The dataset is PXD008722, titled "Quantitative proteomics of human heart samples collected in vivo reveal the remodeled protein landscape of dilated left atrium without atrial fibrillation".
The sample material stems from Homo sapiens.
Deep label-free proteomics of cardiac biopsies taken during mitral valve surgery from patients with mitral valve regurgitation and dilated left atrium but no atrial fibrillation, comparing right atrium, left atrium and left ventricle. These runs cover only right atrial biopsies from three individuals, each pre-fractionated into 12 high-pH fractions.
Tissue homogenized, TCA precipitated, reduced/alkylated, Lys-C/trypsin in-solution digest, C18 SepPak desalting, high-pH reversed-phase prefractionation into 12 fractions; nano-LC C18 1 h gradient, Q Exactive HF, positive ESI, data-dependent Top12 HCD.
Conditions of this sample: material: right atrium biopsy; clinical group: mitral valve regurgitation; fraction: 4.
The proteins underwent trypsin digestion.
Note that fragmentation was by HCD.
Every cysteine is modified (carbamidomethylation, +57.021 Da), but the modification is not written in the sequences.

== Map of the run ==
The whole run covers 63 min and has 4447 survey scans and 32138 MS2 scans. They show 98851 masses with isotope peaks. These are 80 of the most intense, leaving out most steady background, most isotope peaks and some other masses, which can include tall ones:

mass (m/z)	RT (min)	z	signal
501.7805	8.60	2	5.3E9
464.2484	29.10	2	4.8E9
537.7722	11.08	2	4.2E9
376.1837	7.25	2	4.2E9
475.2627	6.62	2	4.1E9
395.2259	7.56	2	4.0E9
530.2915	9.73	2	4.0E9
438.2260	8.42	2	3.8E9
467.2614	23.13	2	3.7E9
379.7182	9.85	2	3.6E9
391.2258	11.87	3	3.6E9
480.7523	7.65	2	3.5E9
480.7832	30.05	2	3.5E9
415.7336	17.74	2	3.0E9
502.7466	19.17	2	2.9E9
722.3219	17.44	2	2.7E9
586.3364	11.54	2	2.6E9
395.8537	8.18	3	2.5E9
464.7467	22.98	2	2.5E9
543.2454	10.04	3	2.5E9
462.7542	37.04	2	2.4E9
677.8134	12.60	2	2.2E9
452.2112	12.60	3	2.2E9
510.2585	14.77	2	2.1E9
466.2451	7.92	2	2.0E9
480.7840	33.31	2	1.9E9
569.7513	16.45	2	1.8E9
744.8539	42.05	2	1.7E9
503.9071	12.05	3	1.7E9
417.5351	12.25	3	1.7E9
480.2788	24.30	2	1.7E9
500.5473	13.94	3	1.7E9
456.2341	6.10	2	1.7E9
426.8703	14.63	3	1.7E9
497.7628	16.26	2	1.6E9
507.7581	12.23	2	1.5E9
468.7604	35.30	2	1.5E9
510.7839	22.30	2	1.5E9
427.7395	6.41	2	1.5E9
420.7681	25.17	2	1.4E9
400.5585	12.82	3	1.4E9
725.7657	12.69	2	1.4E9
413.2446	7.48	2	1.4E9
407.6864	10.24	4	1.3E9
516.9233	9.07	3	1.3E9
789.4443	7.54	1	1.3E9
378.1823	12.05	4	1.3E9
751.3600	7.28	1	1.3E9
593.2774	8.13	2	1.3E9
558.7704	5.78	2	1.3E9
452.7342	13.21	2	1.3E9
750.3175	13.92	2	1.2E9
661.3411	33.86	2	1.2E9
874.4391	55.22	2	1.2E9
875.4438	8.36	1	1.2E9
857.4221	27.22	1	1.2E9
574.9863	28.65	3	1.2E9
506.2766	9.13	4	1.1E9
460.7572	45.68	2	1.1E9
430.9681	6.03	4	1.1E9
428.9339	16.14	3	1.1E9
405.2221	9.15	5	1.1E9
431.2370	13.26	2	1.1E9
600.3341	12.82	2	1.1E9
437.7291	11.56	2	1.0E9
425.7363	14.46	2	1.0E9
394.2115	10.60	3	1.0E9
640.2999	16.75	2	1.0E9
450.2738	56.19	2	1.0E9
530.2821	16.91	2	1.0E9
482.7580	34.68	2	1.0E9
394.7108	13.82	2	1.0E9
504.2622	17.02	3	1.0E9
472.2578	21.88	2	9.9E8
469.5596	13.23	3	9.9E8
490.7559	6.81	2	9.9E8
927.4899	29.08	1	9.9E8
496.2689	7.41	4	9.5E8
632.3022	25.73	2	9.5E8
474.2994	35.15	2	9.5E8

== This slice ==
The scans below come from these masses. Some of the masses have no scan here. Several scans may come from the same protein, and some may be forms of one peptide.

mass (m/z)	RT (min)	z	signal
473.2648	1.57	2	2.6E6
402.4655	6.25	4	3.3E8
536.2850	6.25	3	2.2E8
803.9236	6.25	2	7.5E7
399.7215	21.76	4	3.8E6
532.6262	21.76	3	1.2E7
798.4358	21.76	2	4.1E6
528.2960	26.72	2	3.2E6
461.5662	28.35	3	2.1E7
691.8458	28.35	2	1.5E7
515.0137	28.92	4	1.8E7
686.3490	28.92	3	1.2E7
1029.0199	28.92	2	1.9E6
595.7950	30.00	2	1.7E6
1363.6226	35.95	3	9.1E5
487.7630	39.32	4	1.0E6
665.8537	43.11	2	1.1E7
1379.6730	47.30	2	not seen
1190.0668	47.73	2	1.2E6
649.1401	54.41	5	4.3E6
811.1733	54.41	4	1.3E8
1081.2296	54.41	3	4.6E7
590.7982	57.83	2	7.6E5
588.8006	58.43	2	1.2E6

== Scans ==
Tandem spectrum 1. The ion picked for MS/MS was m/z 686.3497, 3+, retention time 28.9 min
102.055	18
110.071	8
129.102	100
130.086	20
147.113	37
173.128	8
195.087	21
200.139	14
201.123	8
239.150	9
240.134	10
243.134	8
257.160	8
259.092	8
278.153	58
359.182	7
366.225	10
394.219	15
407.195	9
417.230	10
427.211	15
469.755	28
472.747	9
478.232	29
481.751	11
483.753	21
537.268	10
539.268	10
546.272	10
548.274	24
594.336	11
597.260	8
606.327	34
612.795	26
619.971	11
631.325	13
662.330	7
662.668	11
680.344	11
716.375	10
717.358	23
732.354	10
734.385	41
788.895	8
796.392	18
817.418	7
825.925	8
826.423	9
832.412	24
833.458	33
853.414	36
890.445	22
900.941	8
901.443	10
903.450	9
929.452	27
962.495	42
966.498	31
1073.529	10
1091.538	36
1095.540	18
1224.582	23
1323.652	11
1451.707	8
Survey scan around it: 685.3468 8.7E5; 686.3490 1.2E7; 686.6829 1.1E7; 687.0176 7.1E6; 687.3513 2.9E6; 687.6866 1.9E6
Interpreted peaks: y1 at 147.113; y2 at 278.153; y3 at 407.195; y4 at 478.232; y5 at 606.327; y6 at 734.385; y7 at 833.458; y7++ at 417.230; y8 at 962.495; y8++ at 481.751; y9 at 1091.538; y9++ at 546.272; y11++ at 631.325; y13++ at 732.354; y14++ at 788.895; y15++ at 832.412; y16++ at 900.941; y17++ at 929.452; y17+++ at 619.971; y18+++ at 662.668; b2 at 200.139; b3 at 257.160; b4 at 394.219; b6 at 594.336; b8 at 796.392; b9 at 853.414; b9++ at 427.211; b10 at 966.498; b10++ at 483.753; b11 at 1095.540; b11++ at 548.274; b12 at 1224.582; b12++ at 612.795; b13 at 1323.652; b13++ at 662.330; b14 at 1451.707; b16++ at 825.925; b17++ at 890.445; y1-H2O at 129.102; y1-NH3 at 130.086; y6-H2O at 716.375; y6-NH3 at 717.358; y6-NH3++ at 359.182; y8-H2O++ at 472.747; y9-H2O at 1073.529; y9-H2O++ at 537.268; b3-H2O at 239.150; b3-NH3 at 240.134; b11-H2O++ at 539.268; b16-NH3++ at 817.418; a4 at 366.225; precursor-H2O+++ at 680.344; internal SL-CO at 173.128; internal GH at 195.087; internal SL at 201.123; internal LE at 243.134; internal EE at 259.092; imm E at 102.055; imm H at 110.071; b16++ isotope at 826.423; y16++ isotope at 901.443
Possible identities:
1. AKGHSLSDGLEEVQKAEMK (prob. 0.99)
From: Metaxin-2 (MTX2, O75431)

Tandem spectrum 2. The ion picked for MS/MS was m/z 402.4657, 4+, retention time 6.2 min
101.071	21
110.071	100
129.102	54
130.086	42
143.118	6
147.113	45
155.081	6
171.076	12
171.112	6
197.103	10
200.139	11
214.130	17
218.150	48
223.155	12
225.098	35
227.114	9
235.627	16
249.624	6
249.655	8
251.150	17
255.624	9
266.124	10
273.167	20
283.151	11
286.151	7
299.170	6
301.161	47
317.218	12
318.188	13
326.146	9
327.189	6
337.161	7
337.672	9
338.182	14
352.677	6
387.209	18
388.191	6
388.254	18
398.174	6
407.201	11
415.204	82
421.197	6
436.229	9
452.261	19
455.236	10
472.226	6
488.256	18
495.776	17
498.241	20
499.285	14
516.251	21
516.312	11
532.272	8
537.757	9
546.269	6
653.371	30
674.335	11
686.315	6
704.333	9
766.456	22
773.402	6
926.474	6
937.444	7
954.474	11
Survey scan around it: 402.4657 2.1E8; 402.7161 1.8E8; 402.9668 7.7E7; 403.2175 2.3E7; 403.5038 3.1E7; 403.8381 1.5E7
Interpreted peaks: y1 at 147.113; y2 at 218.150; y3 at 317.218; y4 at 388.254; y5 at 516.312; y6 at 653.371; y6++ at 327.189; y7 at 766.456; y8++ at 452.261; y9++ at 495.776; y12+++ at 436.229; b2 at 214.130; b3 at 301.161; b4 at 415.204; b5 at 516.251; b7 at 704.333; b8++ at 421.197; b9 at 954.474; b10++ at 546.269; b11+++ at 407.201; y1-H2O at 129.102; y1-NH3 at 130.086; y2-H2O at 200.139; y5-NH3 at 499.285; b2-NH3 at 197.103; b3-H2O at 283.151; b4-NH3 at 398.174; b5-H2O at 498.241; b5-H2O++ at 249.624; b7-H2O at 686.315; b9-NH3 at 937.444; b10-NH3++ at 537.757; a3 at 273.167; a4 at 387.209; a5 at 488.256; a9 at 926.474; internal AV-CO at 143.118; internal AV at 171.112; internal HL-CO at 223.155; internal SH at 225.098; internal HL at 251.150; internal HQ at 266.124; internal QAV at 299.170; internal TSH at 326.146; internal HQA at 337.161; internal SHL at 338.182; imm Q at 101.071; imm H at 110.071
Possible identities:
1. RGSNTTSHLHQAVAK (prob. 0.99)
From: Cytochrome b-c1 complex subunit 2, mitochondrial (UQCRC2, P22695)

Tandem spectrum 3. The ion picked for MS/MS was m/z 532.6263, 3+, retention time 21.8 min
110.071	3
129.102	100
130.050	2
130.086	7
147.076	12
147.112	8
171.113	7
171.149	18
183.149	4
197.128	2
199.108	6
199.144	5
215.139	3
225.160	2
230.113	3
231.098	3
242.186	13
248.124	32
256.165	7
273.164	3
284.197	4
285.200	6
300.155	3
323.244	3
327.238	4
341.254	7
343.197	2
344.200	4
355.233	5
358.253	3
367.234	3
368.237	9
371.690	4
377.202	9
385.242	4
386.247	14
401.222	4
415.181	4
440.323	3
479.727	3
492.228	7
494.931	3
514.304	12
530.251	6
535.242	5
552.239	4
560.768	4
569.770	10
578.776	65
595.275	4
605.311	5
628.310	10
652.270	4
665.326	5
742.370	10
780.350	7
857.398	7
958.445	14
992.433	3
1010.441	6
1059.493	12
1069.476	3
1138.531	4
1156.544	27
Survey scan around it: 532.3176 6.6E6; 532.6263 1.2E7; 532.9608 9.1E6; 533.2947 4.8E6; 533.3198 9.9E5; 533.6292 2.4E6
Interpreted peaks: y1 at 147.112; y3 at 377.202; y4 at 492.228; y5 at 605.311; y6 at 742.370; y6++ at 371.690; y7 at 857.398; y8 at 958.445; y8++ at 479.727; y9 at 1059.493; y9++ at 530.251; y10 at 1156.544; y10++ at 578.776; y11++ at 628.310; y13+++ at 494.931; b2 at 242.186; b3 at 341.254; b4 at 440.323; y1-H2O at 129.102; y1-NH3 at 130.086; y10-H2O at 1138.531; y10-H2O++ at 569.770; b2-NH3 at 225.160; b3-H2O at 323.244; internal PT-CO at 171.113; internal VV-CO at 171.149; internal VP at 197.128; internal PT at 199.108; internal VV at 199.144; internal TE at 231.098; internal PTT at 300.155; internal KVV at 327.238; internal PTTD at 415.181; internal PTTDH at 552.239; internal PTTDHI at 665.326; imm H at 110.071
Possible identities:
1. LKVVPTTDHIDTEK (prob. 0.99)
From: TIP41-like protein (TIPRL, O75663)

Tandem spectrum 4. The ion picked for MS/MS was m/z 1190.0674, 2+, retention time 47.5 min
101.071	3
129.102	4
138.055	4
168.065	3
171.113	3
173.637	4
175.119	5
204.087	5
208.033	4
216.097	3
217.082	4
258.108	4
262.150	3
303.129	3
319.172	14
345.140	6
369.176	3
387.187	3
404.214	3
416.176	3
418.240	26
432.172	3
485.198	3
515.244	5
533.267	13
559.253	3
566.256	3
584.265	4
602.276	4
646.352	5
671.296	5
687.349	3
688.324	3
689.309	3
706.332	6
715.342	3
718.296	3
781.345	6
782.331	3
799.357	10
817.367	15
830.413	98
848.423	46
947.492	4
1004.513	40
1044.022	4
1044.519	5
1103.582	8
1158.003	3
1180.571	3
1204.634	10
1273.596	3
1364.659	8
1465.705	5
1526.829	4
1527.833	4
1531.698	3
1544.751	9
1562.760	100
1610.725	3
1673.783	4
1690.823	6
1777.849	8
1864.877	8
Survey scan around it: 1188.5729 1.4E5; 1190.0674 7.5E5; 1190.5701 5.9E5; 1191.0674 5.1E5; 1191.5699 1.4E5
Interpreted peaks: y1 at 175.119; y2 at 262.150; y3 at 319.172; y4 at 418.240; y5 at 533.267; y6 at 646.352; y7 at 848.423; y8 at 947.492; y9 at 1004.513; y10 at 1103.582; y11 at 1204.634; y12 at 1364.659; y13 at 1465.705; y14 at 1562.760; y15 at 1690.823; y16 at 1777.849; y17 at 1864.877; b2 at 171.113; b4 at 387.187; b5 at 515.244; b6 at 602.276; b7 at 689.309; b8 at 817.367; b15 at 1531.698; y7-H2O at 830.413; y14-H2O at 1544.751; y15-NH3 at 1673.783; b4-H2O at 369.176; b6-H2O at 584.265; b7-H2O at 671.296; b8-H2O at 799.357; internal QS at 216.097; internal SE at 217.082; internal EQ at 258.108; internal QSS at 303.129; internal SEQ at 345.140; internal ASEQ at 416.176; internal SEQS at 432.172; internal PTCTV at 559.253; imm Q at 101.071
Possible identities:
1. VASEQSSQPTCTVGVW(ox)IDVGSR (prob. 0.90)
From: Cytochrome b-c1 complex subunit 1, mitochondrial (UQCRC1, P31930)

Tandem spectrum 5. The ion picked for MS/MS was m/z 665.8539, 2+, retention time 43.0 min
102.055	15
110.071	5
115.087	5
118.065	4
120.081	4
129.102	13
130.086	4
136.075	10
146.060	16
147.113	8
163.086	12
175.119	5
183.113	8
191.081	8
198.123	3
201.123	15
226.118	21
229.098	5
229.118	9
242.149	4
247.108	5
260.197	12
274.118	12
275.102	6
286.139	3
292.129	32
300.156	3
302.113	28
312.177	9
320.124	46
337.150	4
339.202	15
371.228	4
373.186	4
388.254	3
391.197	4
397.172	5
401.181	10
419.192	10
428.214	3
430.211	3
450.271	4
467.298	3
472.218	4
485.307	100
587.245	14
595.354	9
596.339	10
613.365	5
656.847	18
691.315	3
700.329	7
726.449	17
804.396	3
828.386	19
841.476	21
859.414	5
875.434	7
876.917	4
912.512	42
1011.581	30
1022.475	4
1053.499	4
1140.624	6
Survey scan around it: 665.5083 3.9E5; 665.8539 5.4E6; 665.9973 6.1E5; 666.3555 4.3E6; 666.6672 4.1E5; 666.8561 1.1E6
Interpreted peaks: y1 at 147.113; y2 at 260.197; y3 at 388.254; y4 at 485.307; y5 at 613.365; y6 at 726.449; y7 at 841.476; y8 at 912.512; y9 at 1011.581; y10 at 1140.624; b2 at 320.124; b3 at 419.192; y1-H2O at 129.102; y1-NH3 at 130.086; y3-NH3 at 371.228; y4-H2O at 467.298; y5-NH3 at 596.339; b2-H2O at 302.113; b3-H2O at 401.181; b4-H2O at 472.218; b5-H2O at 587.245; b6-H2O at 700.329; b7-H2O at 828.386; b9-H2O at 1053.499; a1 at 163.086; a2 at 292.129; a3 at 391.197; precursor-H2O++ at 656.847; internal QP-CO at 198.123; internal EV-CO at 201.123; internal QP at 226.118; internal EV at 229.118; internal LQ at 242.149; internal VAD at 286.139; internal EVA at 300.156; internal LQP at 339.202; internal ADLQ at 428.214; imm E at 102.055
Possible identities:
1. W(kyn)EVADLQPQLK (prob. 0.90)
From: Cytochrome b-c1 complex subunit 2, mitochondrial (UQCRC2, P22695)

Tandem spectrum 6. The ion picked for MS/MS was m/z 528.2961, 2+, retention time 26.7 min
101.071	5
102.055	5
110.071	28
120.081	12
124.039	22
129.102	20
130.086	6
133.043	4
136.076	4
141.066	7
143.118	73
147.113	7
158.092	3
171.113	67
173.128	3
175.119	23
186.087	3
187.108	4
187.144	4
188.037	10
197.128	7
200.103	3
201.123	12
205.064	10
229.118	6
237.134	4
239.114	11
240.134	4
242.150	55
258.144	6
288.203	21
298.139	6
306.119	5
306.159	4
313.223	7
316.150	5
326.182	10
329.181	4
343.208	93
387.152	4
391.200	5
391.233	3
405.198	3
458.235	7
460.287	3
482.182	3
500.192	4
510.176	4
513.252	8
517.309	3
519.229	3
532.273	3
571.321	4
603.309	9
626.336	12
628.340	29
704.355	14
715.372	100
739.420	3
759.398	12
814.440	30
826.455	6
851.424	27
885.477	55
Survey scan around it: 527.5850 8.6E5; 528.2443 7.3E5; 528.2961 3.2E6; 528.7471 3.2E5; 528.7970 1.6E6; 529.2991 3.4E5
Interpreted peaks: y1 at 175.119; y3 at 343.208; y4 at 458.235; y5 at 571.321; y6 at 628.340; y7 at 715.372; y8 at 814.440; y9 at 885.477; b2 at 171.113; b3 at 242.150; y1-NH3 at 158.092; y3-NH3 at 326.182; y6-NH3++ at 306.159; a2 at 143.118; internal VS at 187.108; internal AVS-H2O at 240.134; internal AVS at 258.144
Possible identities:
1. AVAVSGLDPAR (prob. 0.99)
From: Tenascin-X (TNXB, P22105)
Apparently also in the isolation window: DLSLLSHGGR (2+, m/z 527.79): b2 at 229.118; b3 at 316.150; y5 at 513.252; y6 at 626.336; y7 at 739.420; y8 at 826.455

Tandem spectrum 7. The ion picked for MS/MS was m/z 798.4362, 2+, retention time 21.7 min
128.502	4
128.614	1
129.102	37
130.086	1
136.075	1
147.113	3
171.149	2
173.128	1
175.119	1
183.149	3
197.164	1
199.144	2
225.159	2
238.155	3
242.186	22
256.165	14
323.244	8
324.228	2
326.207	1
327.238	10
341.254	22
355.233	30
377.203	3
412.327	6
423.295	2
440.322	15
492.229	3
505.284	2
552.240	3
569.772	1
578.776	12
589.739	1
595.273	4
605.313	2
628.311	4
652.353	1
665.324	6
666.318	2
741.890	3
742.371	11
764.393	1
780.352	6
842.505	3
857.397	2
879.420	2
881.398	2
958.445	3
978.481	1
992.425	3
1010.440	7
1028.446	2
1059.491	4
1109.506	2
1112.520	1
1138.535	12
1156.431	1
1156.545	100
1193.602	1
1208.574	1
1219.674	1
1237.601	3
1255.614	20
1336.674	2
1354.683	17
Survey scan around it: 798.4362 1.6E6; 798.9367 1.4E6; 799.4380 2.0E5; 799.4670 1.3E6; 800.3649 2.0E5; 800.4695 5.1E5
Same neutral mass as scan 3, at another charge and at about the same time. Shared peaks include scan 3's y5, y6, y7, y8, y9, y10, y10++ and y11++.
Interpreted peaks: y1 at 147.113; y3 at 377.203; y4 at 492.229; y5 at 605.313; y6 at 742.371; y7 at 857.397; y8 at 958.445; y9 at 1059.491; y10 at 1156.545; y10++ at 578.776; y11 at 1255.614; y11++ at 628.311; y12 at 1354.683; y13++ at 741.890; b2 at 242.186; b3 at 341.254; b4 at 440.322; b11 at 1219.674; y1-H2O at 129.102; y1-NH3 at 130.086; y10-H2O at 1138.535; y10-H2O++ at 569.772; y11-H2O at 1237.601; y12-H2O at 1336.674; b2-NH3 at 225.159; b3-H2O at 323.244; b3-NH3 at 324.228; b4-NH3 at 423.295; b12-NH3++ at 652.353; a4 at 412.327; internal VV-CO at 171.149; internal VV at 199.144; internal KVV at 327.238; internal PTTDH at 552.240; internal PTTDHI at 665.324
Possible identities:
1. LKVVPTTDHIDTEK (prob. 0.99)
From: TIP41-like protein (TIPRL, O75663)

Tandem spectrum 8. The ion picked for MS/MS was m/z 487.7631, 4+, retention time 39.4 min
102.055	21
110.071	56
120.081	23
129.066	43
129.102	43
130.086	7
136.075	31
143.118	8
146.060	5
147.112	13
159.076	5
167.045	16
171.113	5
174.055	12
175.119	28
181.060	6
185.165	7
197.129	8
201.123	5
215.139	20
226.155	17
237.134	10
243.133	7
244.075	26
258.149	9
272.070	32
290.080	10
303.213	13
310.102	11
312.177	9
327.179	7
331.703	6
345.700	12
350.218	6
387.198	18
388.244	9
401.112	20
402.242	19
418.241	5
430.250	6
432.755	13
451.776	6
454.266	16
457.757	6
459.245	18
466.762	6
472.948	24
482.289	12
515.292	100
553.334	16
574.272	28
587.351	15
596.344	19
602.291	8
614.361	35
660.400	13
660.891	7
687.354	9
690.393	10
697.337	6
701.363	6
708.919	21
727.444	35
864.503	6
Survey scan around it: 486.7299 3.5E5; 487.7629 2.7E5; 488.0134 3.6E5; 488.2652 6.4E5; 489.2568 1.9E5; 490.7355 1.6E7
Interpreted peaks: y1 at 147.112; y2 at 303.213; y3 at 418.241; y4 at 515.292; y4++ at 258.149; y5 at 614.361; y6 at 727.444; y7 at 864.503; y7++ at 432.755; y8++ at 482.289; y10++ at 596.344; y12++ at 708.919; y12+++ at 472.948; b2 at 290.080; y1-H2O at 129.102; y1-NH3 at 130.086; b2-H2O at 272.070; b3-H2O at 401.112; b10-H2O++ at 602.291; a1 at 102.055; internal VP at 197.129; internal EL-CO at 215.139; internal PK at 226.155; internal VH at 237.134; internal EL at 243.133; internal VHL at 350.218; internal PKID at 454.266; internal PKIDV at 553.334; internal PKIDVH at 690.393; imm H at 110.071
Possible identities:
1. ECELPKIDVHLVPDRK (prob. 0.99)
From: Complement factor H (CFH, P08603)

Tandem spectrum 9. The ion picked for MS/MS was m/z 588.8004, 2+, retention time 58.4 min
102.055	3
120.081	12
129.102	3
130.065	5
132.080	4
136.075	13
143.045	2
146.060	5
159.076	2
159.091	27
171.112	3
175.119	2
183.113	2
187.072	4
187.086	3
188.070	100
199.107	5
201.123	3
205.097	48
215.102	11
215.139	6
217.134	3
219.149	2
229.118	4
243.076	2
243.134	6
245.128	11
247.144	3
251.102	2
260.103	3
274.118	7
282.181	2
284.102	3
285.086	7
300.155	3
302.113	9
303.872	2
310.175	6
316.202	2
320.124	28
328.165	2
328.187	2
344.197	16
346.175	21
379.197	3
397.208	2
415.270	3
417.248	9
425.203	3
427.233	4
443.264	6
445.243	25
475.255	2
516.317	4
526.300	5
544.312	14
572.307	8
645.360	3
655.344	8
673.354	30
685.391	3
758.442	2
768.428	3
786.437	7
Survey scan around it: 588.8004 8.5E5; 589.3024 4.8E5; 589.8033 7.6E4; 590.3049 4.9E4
Interpreted peaks: y1 at 205.097; y2 at 320.124; b2 at 199.107; b3 at 346.175; b4 at 445.243; b5 at 544.312; b6 at 673.354; b7 at 786.437; y1-H2O at 187.086; y2-H2O at 302.113; b3-H2O at 328.165; b4-H2O at 427.233; b5-H2O at 526.300; b6-H2O at 655.344; b7-H2O at 768.428; a2 at 171.112; a4 at 417.248; a5 at 516.317; a6 at 645.360; a7 at 758.442; internal AD-CO at 159.076; internal AD at 187.072; internal VE-CO at 201.123; internal EI-CO at 215.139; internal PF-CO at 217.134; internal FV-CO at 219.149; internal VE at 229.118; internal EI at 243.134; internal PF at 245.128; internal FV at 247.144; internal IAD at 300.155; internal VVE-H2O at 310.175; internal VVE at 328.187; internal PFV at 344.197; internal PFVV at 443.264; internal FVVE at 475.255; internal PFVVE at 572.307; internal PFVVEI at 685.391; imm E at 102.055; imm F at 120.081; imm W at 159.091
Possible identities:
1. TPFVVEIADW (prob. 0.99)
From: Peptidyl-prolyl cis-trans isomerase C (PPIC, P45877)

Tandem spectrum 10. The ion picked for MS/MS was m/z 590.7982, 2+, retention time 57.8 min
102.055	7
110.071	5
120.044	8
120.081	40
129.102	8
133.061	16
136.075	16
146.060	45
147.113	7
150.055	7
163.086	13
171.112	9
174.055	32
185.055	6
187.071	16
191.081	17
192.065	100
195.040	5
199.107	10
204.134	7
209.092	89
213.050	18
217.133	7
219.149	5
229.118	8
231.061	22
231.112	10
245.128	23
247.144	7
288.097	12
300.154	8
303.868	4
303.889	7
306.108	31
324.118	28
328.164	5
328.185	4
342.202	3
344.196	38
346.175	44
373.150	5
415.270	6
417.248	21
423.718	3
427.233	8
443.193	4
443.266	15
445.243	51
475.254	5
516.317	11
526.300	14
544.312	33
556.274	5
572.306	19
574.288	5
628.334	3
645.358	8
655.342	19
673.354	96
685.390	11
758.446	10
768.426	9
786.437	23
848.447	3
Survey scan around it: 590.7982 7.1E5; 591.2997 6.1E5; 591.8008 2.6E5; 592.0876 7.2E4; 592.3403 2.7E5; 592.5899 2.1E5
Against scan 9, this peptide measures about 4.00 Da heavier. The peaks in common include that scan's b2, b3, b4, b5, b6 and b7. Shifted by that mass: scan 9's y1 to 209.092, y2 to 324.118.
Interpreted peaks: y1 at 209.092; y2 at 324.118; b2 at 199.107; b3 at 346.175; b4 at 445.243; b5 at 544.312; b6 at 673.354; b7 at 786.437; y1-H2O at 191.081; y2-H2O at 306.108; b3-H2O at 328.164; b4-H2O at 427.233; b5-H2O at 526.300; b6-H2O at 655.342; b7-H2O at 768.426; a2 at 171.112; a4 at 417.248; a5 at 516.317; a6 at 645.358; a7 at 758.446; internal AD at 187.071; internal PF-CO at 217.133; internal FV-CO at 219.149; internal VE at 229.118; internal PF at 245.128; internal FV at 247.144; internal IAD at 300.154; internal VVE at 328.185; internal VEI at 342.202; internal PFV at 344.196; internal PFVV at 443.266; internal FVVE at 475.254; internal PFVVE at 572.306; internal PFVVEI at 685.390; imm E at 102.055; imm F at 120.081
Possible identities:
1. TPFVVEIADW(kyn) (prob. 0.90)
From: Peptidyl-prolyl cis-trans isomerase C (PPIC, P45877)

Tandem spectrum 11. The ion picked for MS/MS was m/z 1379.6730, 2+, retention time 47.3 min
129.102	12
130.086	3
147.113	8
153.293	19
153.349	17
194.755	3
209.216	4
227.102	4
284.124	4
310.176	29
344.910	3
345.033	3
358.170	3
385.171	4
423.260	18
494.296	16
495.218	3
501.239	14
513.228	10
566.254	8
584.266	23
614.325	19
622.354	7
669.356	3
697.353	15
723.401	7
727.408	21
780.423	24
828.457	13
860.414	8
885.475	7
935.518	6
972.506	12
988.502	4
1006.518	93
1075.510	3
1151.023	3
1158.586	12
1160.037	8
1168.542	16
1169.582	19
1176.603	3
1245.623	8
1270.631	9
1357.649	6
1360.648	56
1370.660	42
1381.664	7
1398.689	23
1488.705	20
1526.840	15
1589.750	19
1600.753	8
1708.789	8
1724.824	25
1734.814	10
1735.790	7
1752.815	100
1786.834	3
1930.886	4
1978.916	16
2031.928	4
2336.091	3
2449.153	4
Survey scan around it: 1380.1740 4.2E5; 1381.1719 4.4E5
Interpreted peaks: y1 at 147.113; y2 at 310.176; y3 at 423.260; y4 at 494.296; y5 at 622.354; y6 at 723.401; y7 at 780.423; y9 at 1006.518; y10 at 1169.582; y11 at 1270.631; y12 at 1398.689; y14 at 1600.753; y15 at 1786.834; y17 at 1930.886; y18 at 2031.928; b4 at 501.239; b5 at 614.325; b6 at 727.408; b7 at 828.457; b8 at 885.475; b9 at 972.506; b10 at 1158.586; b11 at 1245.623; b12 at 1360.648; b13 at 1488.705; b14 at 1589.750; b15 at 1752.815; b17 at 1978.916; b21 at 2336.091; b21++ at 1168.542; b22 at 2449.153; y1-H2O at 129.102; y1-NH3 at 130.086; y9-H2O at 988.502; y12-NH3 at 1381.664; b15-H2O at 1734.814; b15-NH3 at 1735.790; b21-NH3++ at 1160.037; a15 at 1724.824; precursor-H2O++ at 1370.660; internal PE at 227.102; internal PEG at 284.124; internal GTQA at 358.170; internal PEGT at 385.171; internal PEGTQ at 513.228; internal PEGTQA at 584.266
Possible identities:
1. RNTEILTGSWSDQTYPEGTQAIYK (prob. 0.99)
From: Complement factor H (CFH, P08603)

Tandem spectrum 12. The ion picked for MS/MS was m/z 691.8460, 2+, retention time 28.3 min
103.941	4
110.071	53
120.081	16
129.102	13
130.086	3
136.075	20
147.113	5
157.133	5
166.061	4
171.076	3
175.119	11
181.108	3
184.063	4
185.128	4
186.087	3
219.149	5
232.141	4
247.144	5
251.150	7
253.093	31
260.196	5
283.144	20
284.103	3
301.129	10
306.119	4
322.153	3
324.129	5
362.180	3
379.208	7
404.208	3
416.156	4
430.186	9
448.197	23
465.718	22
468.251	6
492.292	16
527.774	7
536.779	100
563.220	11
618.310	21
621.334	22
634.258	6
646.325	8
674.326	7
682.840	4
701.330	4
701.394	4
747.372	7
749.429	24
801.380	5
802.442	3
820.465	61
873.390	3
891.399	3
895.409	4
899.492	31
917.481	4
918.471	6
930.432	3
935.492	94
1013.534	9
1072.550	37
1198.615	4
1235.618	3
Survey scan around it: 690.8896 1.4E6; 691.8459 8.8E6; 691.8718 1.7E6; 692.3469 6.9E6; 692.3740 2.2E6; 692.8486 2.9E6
Interpreted peaks: y1 at 175.119; y2 at 232.141; y3 at 379.208; y4 at 492.292; y5 at 621.334; y6 at 749.429; y7 at 820.465; y8 at 935.492; y8++ at 468.251; y9 at 1072.550; y9++ at 536.779; y10 at 1235.618; y10++ at 618.310; b3 at 448.197; b4 at 563.220; b5 at 634.258; b7 at 891.399; y3-NH3 at 362.180; y8-H2O at 917.481; y8-NH3 at 918.471; y9-H2O++ at 527.774; b3-H2O at 430.186; b7-H2O at 873.390; a2 at 283.144; precursor-H2O++ at 682.840; internal HD at 253.093; internal YH at 301.129; internal HDA at 324.129; internal YHD at 416.156; imm H at 110.071; imm F at 120.081; imm Y at 136.075
Possible identities:
1. FYHDAKEIFGR (prob. 0.99)
From: Spectrin beta chain, non-erythrocytic 1 (SPTBN1, Q01082)

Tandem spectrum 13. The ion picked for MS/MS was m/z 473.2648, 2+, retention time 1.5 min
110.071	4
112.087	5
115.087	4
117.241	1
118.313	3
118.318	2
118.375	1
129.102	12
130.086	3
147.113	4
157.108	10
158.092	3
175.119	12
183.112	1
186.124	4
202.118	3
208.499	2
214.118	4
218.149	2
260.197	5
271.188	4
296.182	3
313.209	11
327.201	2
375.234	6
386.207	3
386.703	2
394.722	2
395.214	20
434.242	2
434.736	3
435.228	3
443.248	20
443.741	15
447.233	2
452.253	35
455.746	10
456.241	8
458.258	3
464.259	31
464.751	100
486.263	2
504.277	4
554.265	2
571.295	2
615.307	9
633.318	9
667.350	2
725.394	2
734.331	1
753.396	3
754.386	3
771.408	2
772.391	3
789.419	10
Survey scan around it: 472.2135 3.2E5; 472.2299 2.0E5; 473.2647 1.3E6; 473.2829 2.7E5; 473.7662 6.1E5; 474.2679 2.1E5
Interpreted peaks: y1 at 175.119; y3 at 375.234; y4 at 504.277; y5 at 633.318; y6 at 789.419; y6++ at 395.214; b2 at 313.209; b4 at 571.295; b6 at 771.408; b6++ at 386.207; y1-H2O at 157.108; y1-NH3 at 158.092; y4-H2O at 486.263; y5-H2O at 615.307; y6-NH3 at 772.391; y6-NH3++ at 386.703; b2-NH3 at 296.182; b4-NH3 at 554.265; b5-NH3 at 667.350; b6-H2O at 753.396; b6-NH3 at 754.386; precursor-H2O++ at 464.259; precursor-NH3++ at 464.751; imm R-NH3 at 112.087
Possible identities:
1. RREELSR (prob. 0.98)
From: Intermembrane lipid transfer protein VPS13C (VPS13C, Q709C8)

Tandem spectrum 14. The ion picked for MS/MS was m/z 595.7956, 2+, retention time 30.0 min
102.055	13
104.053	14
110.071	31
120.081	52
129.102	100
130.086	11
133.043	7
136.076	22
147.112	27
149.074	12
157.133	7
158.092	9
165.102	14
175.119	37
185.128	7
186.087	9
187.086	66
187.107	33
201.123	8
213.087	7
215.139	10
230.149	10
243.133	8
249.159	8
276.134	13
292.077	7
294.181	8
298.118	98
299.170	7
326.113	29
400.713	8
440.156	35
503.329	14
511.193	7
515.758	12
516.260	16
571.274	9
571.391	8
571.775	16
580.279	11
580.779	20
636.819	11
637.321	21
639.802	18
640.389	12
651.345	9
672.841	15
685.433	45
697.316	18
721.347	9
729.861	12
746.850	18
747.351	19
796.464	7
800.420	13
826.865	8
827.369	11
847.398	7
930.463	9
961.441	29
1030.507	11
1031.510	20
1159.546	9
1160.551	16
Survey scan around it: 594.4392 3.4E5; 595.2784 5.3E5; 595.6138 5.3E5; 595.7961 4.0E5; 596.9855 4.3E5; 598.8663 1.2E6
Interpreted peaks: y1 at 147.112; y2 at 294.181; y6 at 847.398; y7 at 961.441; b2 at 230.149; y1-H2O at 129.102; y1-NH3 at 130.086; imm F at 120.081
Possible identities:
1. TKNDFTW(kyn)FK (prob. 0.35)
From: Complement factor H (CFH, P08603), if the peptide is right

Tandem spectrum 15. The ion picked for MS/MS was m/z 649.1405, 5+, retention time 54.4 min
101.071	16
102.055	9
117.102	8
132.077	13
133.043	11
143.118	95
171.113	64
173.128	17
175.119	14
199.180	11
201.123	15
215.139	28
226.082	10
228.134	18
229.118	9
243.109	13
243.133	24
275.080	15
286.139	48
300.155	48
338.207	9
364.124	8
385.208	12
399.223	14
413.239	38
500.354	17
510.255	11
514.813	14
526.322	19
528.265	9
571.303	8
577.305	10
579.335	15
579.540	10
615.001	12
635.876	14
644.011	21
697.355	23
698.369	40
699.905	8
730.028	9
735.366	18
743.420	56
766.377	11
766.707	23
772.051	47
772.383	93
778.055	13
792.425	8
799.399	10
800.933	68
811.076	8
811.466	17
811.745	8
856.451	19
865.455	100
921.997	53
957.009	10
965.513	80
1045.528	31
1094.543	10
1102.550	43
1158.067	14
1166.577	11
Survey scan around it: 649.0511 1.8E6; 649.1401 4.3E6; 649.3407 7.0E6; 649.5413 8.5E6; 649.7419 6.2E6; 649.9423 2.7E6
Interpreted peaks: y1 at 175.119; y4 at 500.354; y8++ at 514.813; y9++ at 579.335; y10++ at 635.876; y11++ at 699.905; y12++ at 743.420; y13++ at 800.933; y14++ at 865.455; y14+++ at 577.305; y15++ at 921.997; y15+++ at 615.001; y16++ at 965.513; y16+++ at 644.011; y17++ at 1045.528; y17+++ at 697.355; y18++ at 1102.550; y18+++ at 735.366; y19++ at 1166.577; y19+++ at 778.055; y20+++ at 811.076; b2 at 171.113; b3 at 300.155; b4 at 413.239; b5 at 526.322; b7 at 698.369; y13-NH3++ at 792.425; y14-H2O++ at 856.451; y19-NH3++ at 1158.067; a2 at 143.118; internal SL-CO at 173.128; internal SL at 201.123; internal EL-CO at 215.139; internal VQ at 228.134; internal VE at 229.118; internal QN at 243.109; internal EL at 243.133; internal NC at 275.080; internal LGD at 286.139; internal GDIV at 385.208; internal LLGD at 399.223; imm Q at 101.071; imm E at 102.055; imm C(cam) at 133.043
Possible identities:
1. AVELLGDIVQNCSLEDSQIEKERDVILR (prob. 0.99)
From: Cytochrome b-c1 complex subunit 1, mitochondrial (UQCRC1, P31930)

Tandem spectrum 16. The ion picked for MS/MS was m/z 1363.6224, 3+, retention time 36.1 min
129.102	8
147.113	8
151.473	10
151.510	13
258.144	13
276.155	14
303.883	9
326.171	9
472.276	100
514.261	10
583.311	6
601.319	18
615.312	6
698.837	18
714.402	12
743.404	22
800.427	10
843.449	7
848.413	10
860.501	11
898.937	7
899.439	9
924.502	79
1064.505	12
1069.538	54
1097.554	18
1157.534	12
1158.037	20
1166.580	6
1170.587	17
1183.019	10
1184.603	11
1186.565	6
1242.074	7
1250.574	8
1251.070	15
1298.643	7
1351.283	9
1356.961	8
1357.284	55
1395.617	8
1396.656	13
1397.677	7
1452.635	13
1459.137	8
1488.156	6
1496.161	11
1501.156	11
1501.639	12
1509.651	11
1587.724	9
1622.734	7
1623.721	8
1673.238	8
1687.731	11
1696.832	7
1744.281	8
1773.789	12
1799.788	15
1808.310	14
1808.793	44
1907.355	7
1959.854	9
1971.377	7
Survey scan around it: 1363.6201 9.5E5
Interpreted peaks: y1 at 147.113; y2 at 276.155; y4 at 472.276; y5 at 601.319; y6 at 714.402; y7 at 843.449; y9 at 1069.538; y10 at 1170.587; y11 at 1298.643; y13 at 1587.724; y15 at 1773.789; y17 at 1959.854; b4 at 514.261; b5 at 615.312; b6 at 743.404; b7 at 800.427; b10 at 1097.554; b11 at 1184.603; b13 at 1396.656; b13++ at 698.837; b16++ at 848.413; b17++ at 898.937; b20++ at 1064.505; b22++ at 1157.534; b24++ at 1250.574; b27++ at 1459.137; b28++ at 1509.651; b33++ at 1808.310; y1-H2O at 129.102; y2-H2O at 258.144; y5-H2O at 583.311; b11-H2O at 1166.580; b28-NH3++ at 1501.156; b33-NH3++ at 1799.788; precursor-H2O+++ at 1356.961; precursor-NH3+++ at 1357.284; internal EPV at 326.171; b17++ isotope at 899.439; b22++ isotope at 1158.037; b24++ isotope at 1251.070
Possible identities:
1. EREVTKGPAESPDEGITTTEGEGECEQTPEELEPVEK isolated at M+2 (prob. 0.99)
From: Microtubule-associated protein 1B (MAP1B, P46821)

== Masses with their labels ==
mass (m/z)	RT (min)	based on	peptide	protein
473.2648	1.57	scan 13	RREELSR	VPS13C
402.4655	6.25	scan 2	RGSNTTSHLHQAVAK	UQCRC2
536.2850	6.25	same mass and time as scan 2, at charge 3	RGSNTTSHLHQAVAK	UQCRC2
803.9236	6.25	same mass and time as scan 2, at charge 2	RGSNTTSHLHQAVAK	UQCRC2
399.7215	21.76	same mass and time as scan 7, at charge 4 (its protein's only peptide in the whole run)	LKVVPTTDHIDTEK	TIPRL (rests on one peptide)
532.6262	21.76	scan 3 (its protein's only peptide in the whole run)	LKVVPTTDHIDTEK	TIPRL (rests on one peptide)
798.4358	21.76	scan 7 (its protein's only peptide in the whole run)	LKVVPTTDHIDTEK	TIPRL (rests on one peptide)
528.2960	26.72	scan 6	AVAVSGLDPAR	TNXB
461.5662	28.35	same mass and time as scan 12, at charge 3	FYHDAKEIFGR	SPTBN1
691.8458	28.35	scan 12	FYHDAKEIFGR	SPTBN1
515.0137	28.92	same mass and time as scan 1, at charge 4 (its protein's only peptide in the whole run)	AKGHSLSDGLEEVQKAEMK	MTX2 (rests on one peptide)
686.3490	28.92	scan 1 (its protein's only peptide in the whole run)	AKGHSLSDGLEEVQKAEMK	MTX2 (rests on one peptide)
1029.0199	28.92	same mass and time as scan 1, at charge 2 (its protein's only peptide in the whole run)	AKGHSLSDGLEEVQKAEMK	MTX2 (rests on one peptide)
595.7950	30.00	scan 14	TKNDFTW(kyn)FK (only a guess)	CFH, if the peptide is right
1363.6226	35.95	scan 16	EREVTKGPAESPDEGITTTEGEGECEQTPEELEPVEK isolated at M+2	MAP1B
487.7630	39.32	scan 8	ECELPKIDVHLVPDRK	CFH
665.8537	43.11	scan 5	W(kyn)EVADLQPQLK	UQCRC2
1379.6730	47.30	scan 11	RNTEILTGSWSDQTYPEGTQAIYK	CFH
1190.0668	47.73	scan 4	VASEQSSQPTCTVGVW(ox)IDVGSR	UQCRC1
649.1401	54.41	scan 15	AVELLGDIVQNCSLEDSQIEKERDVILR	UQCRC1
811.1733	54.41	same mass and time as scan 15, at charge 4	AVELLGDIVQNCSLEDSQIEKERDVILR	UQCRC1
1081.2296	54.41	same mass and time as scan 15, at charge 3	AVELLGDIVQNCSLEDSQIEKERDVILR	UQCRC1
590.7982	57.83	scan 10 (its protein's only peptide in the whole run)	TPFVVEIADW(kyn)	PPIC (rests on one peptide)
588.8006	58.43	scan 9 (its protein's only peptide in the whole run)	TPFVVEIADW	PPIC (rests on one peptide)

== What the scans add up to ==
- Scans 2 and 5: 2 peptides of Cytochrome b-c1 complex subunit 2, mitochondrial (UQCRC2, P22695). These scans cover residues 149-159 and 301-315 of its 453 residues.
- Scans 4 and 15: 2 peptides of Cytochrome b-c1 complex subunit 1, mitochondrial (UQCRC1, P31930). These scans cover residues 59-80 and 143-170 of its 480 residues.
- Scans 8 and 11: 2 peptides of Complement factor H (CFH, P08603). These scans cover residues 28-51 and 568-583 of its 1231 residues. Scan 14 may belong here too.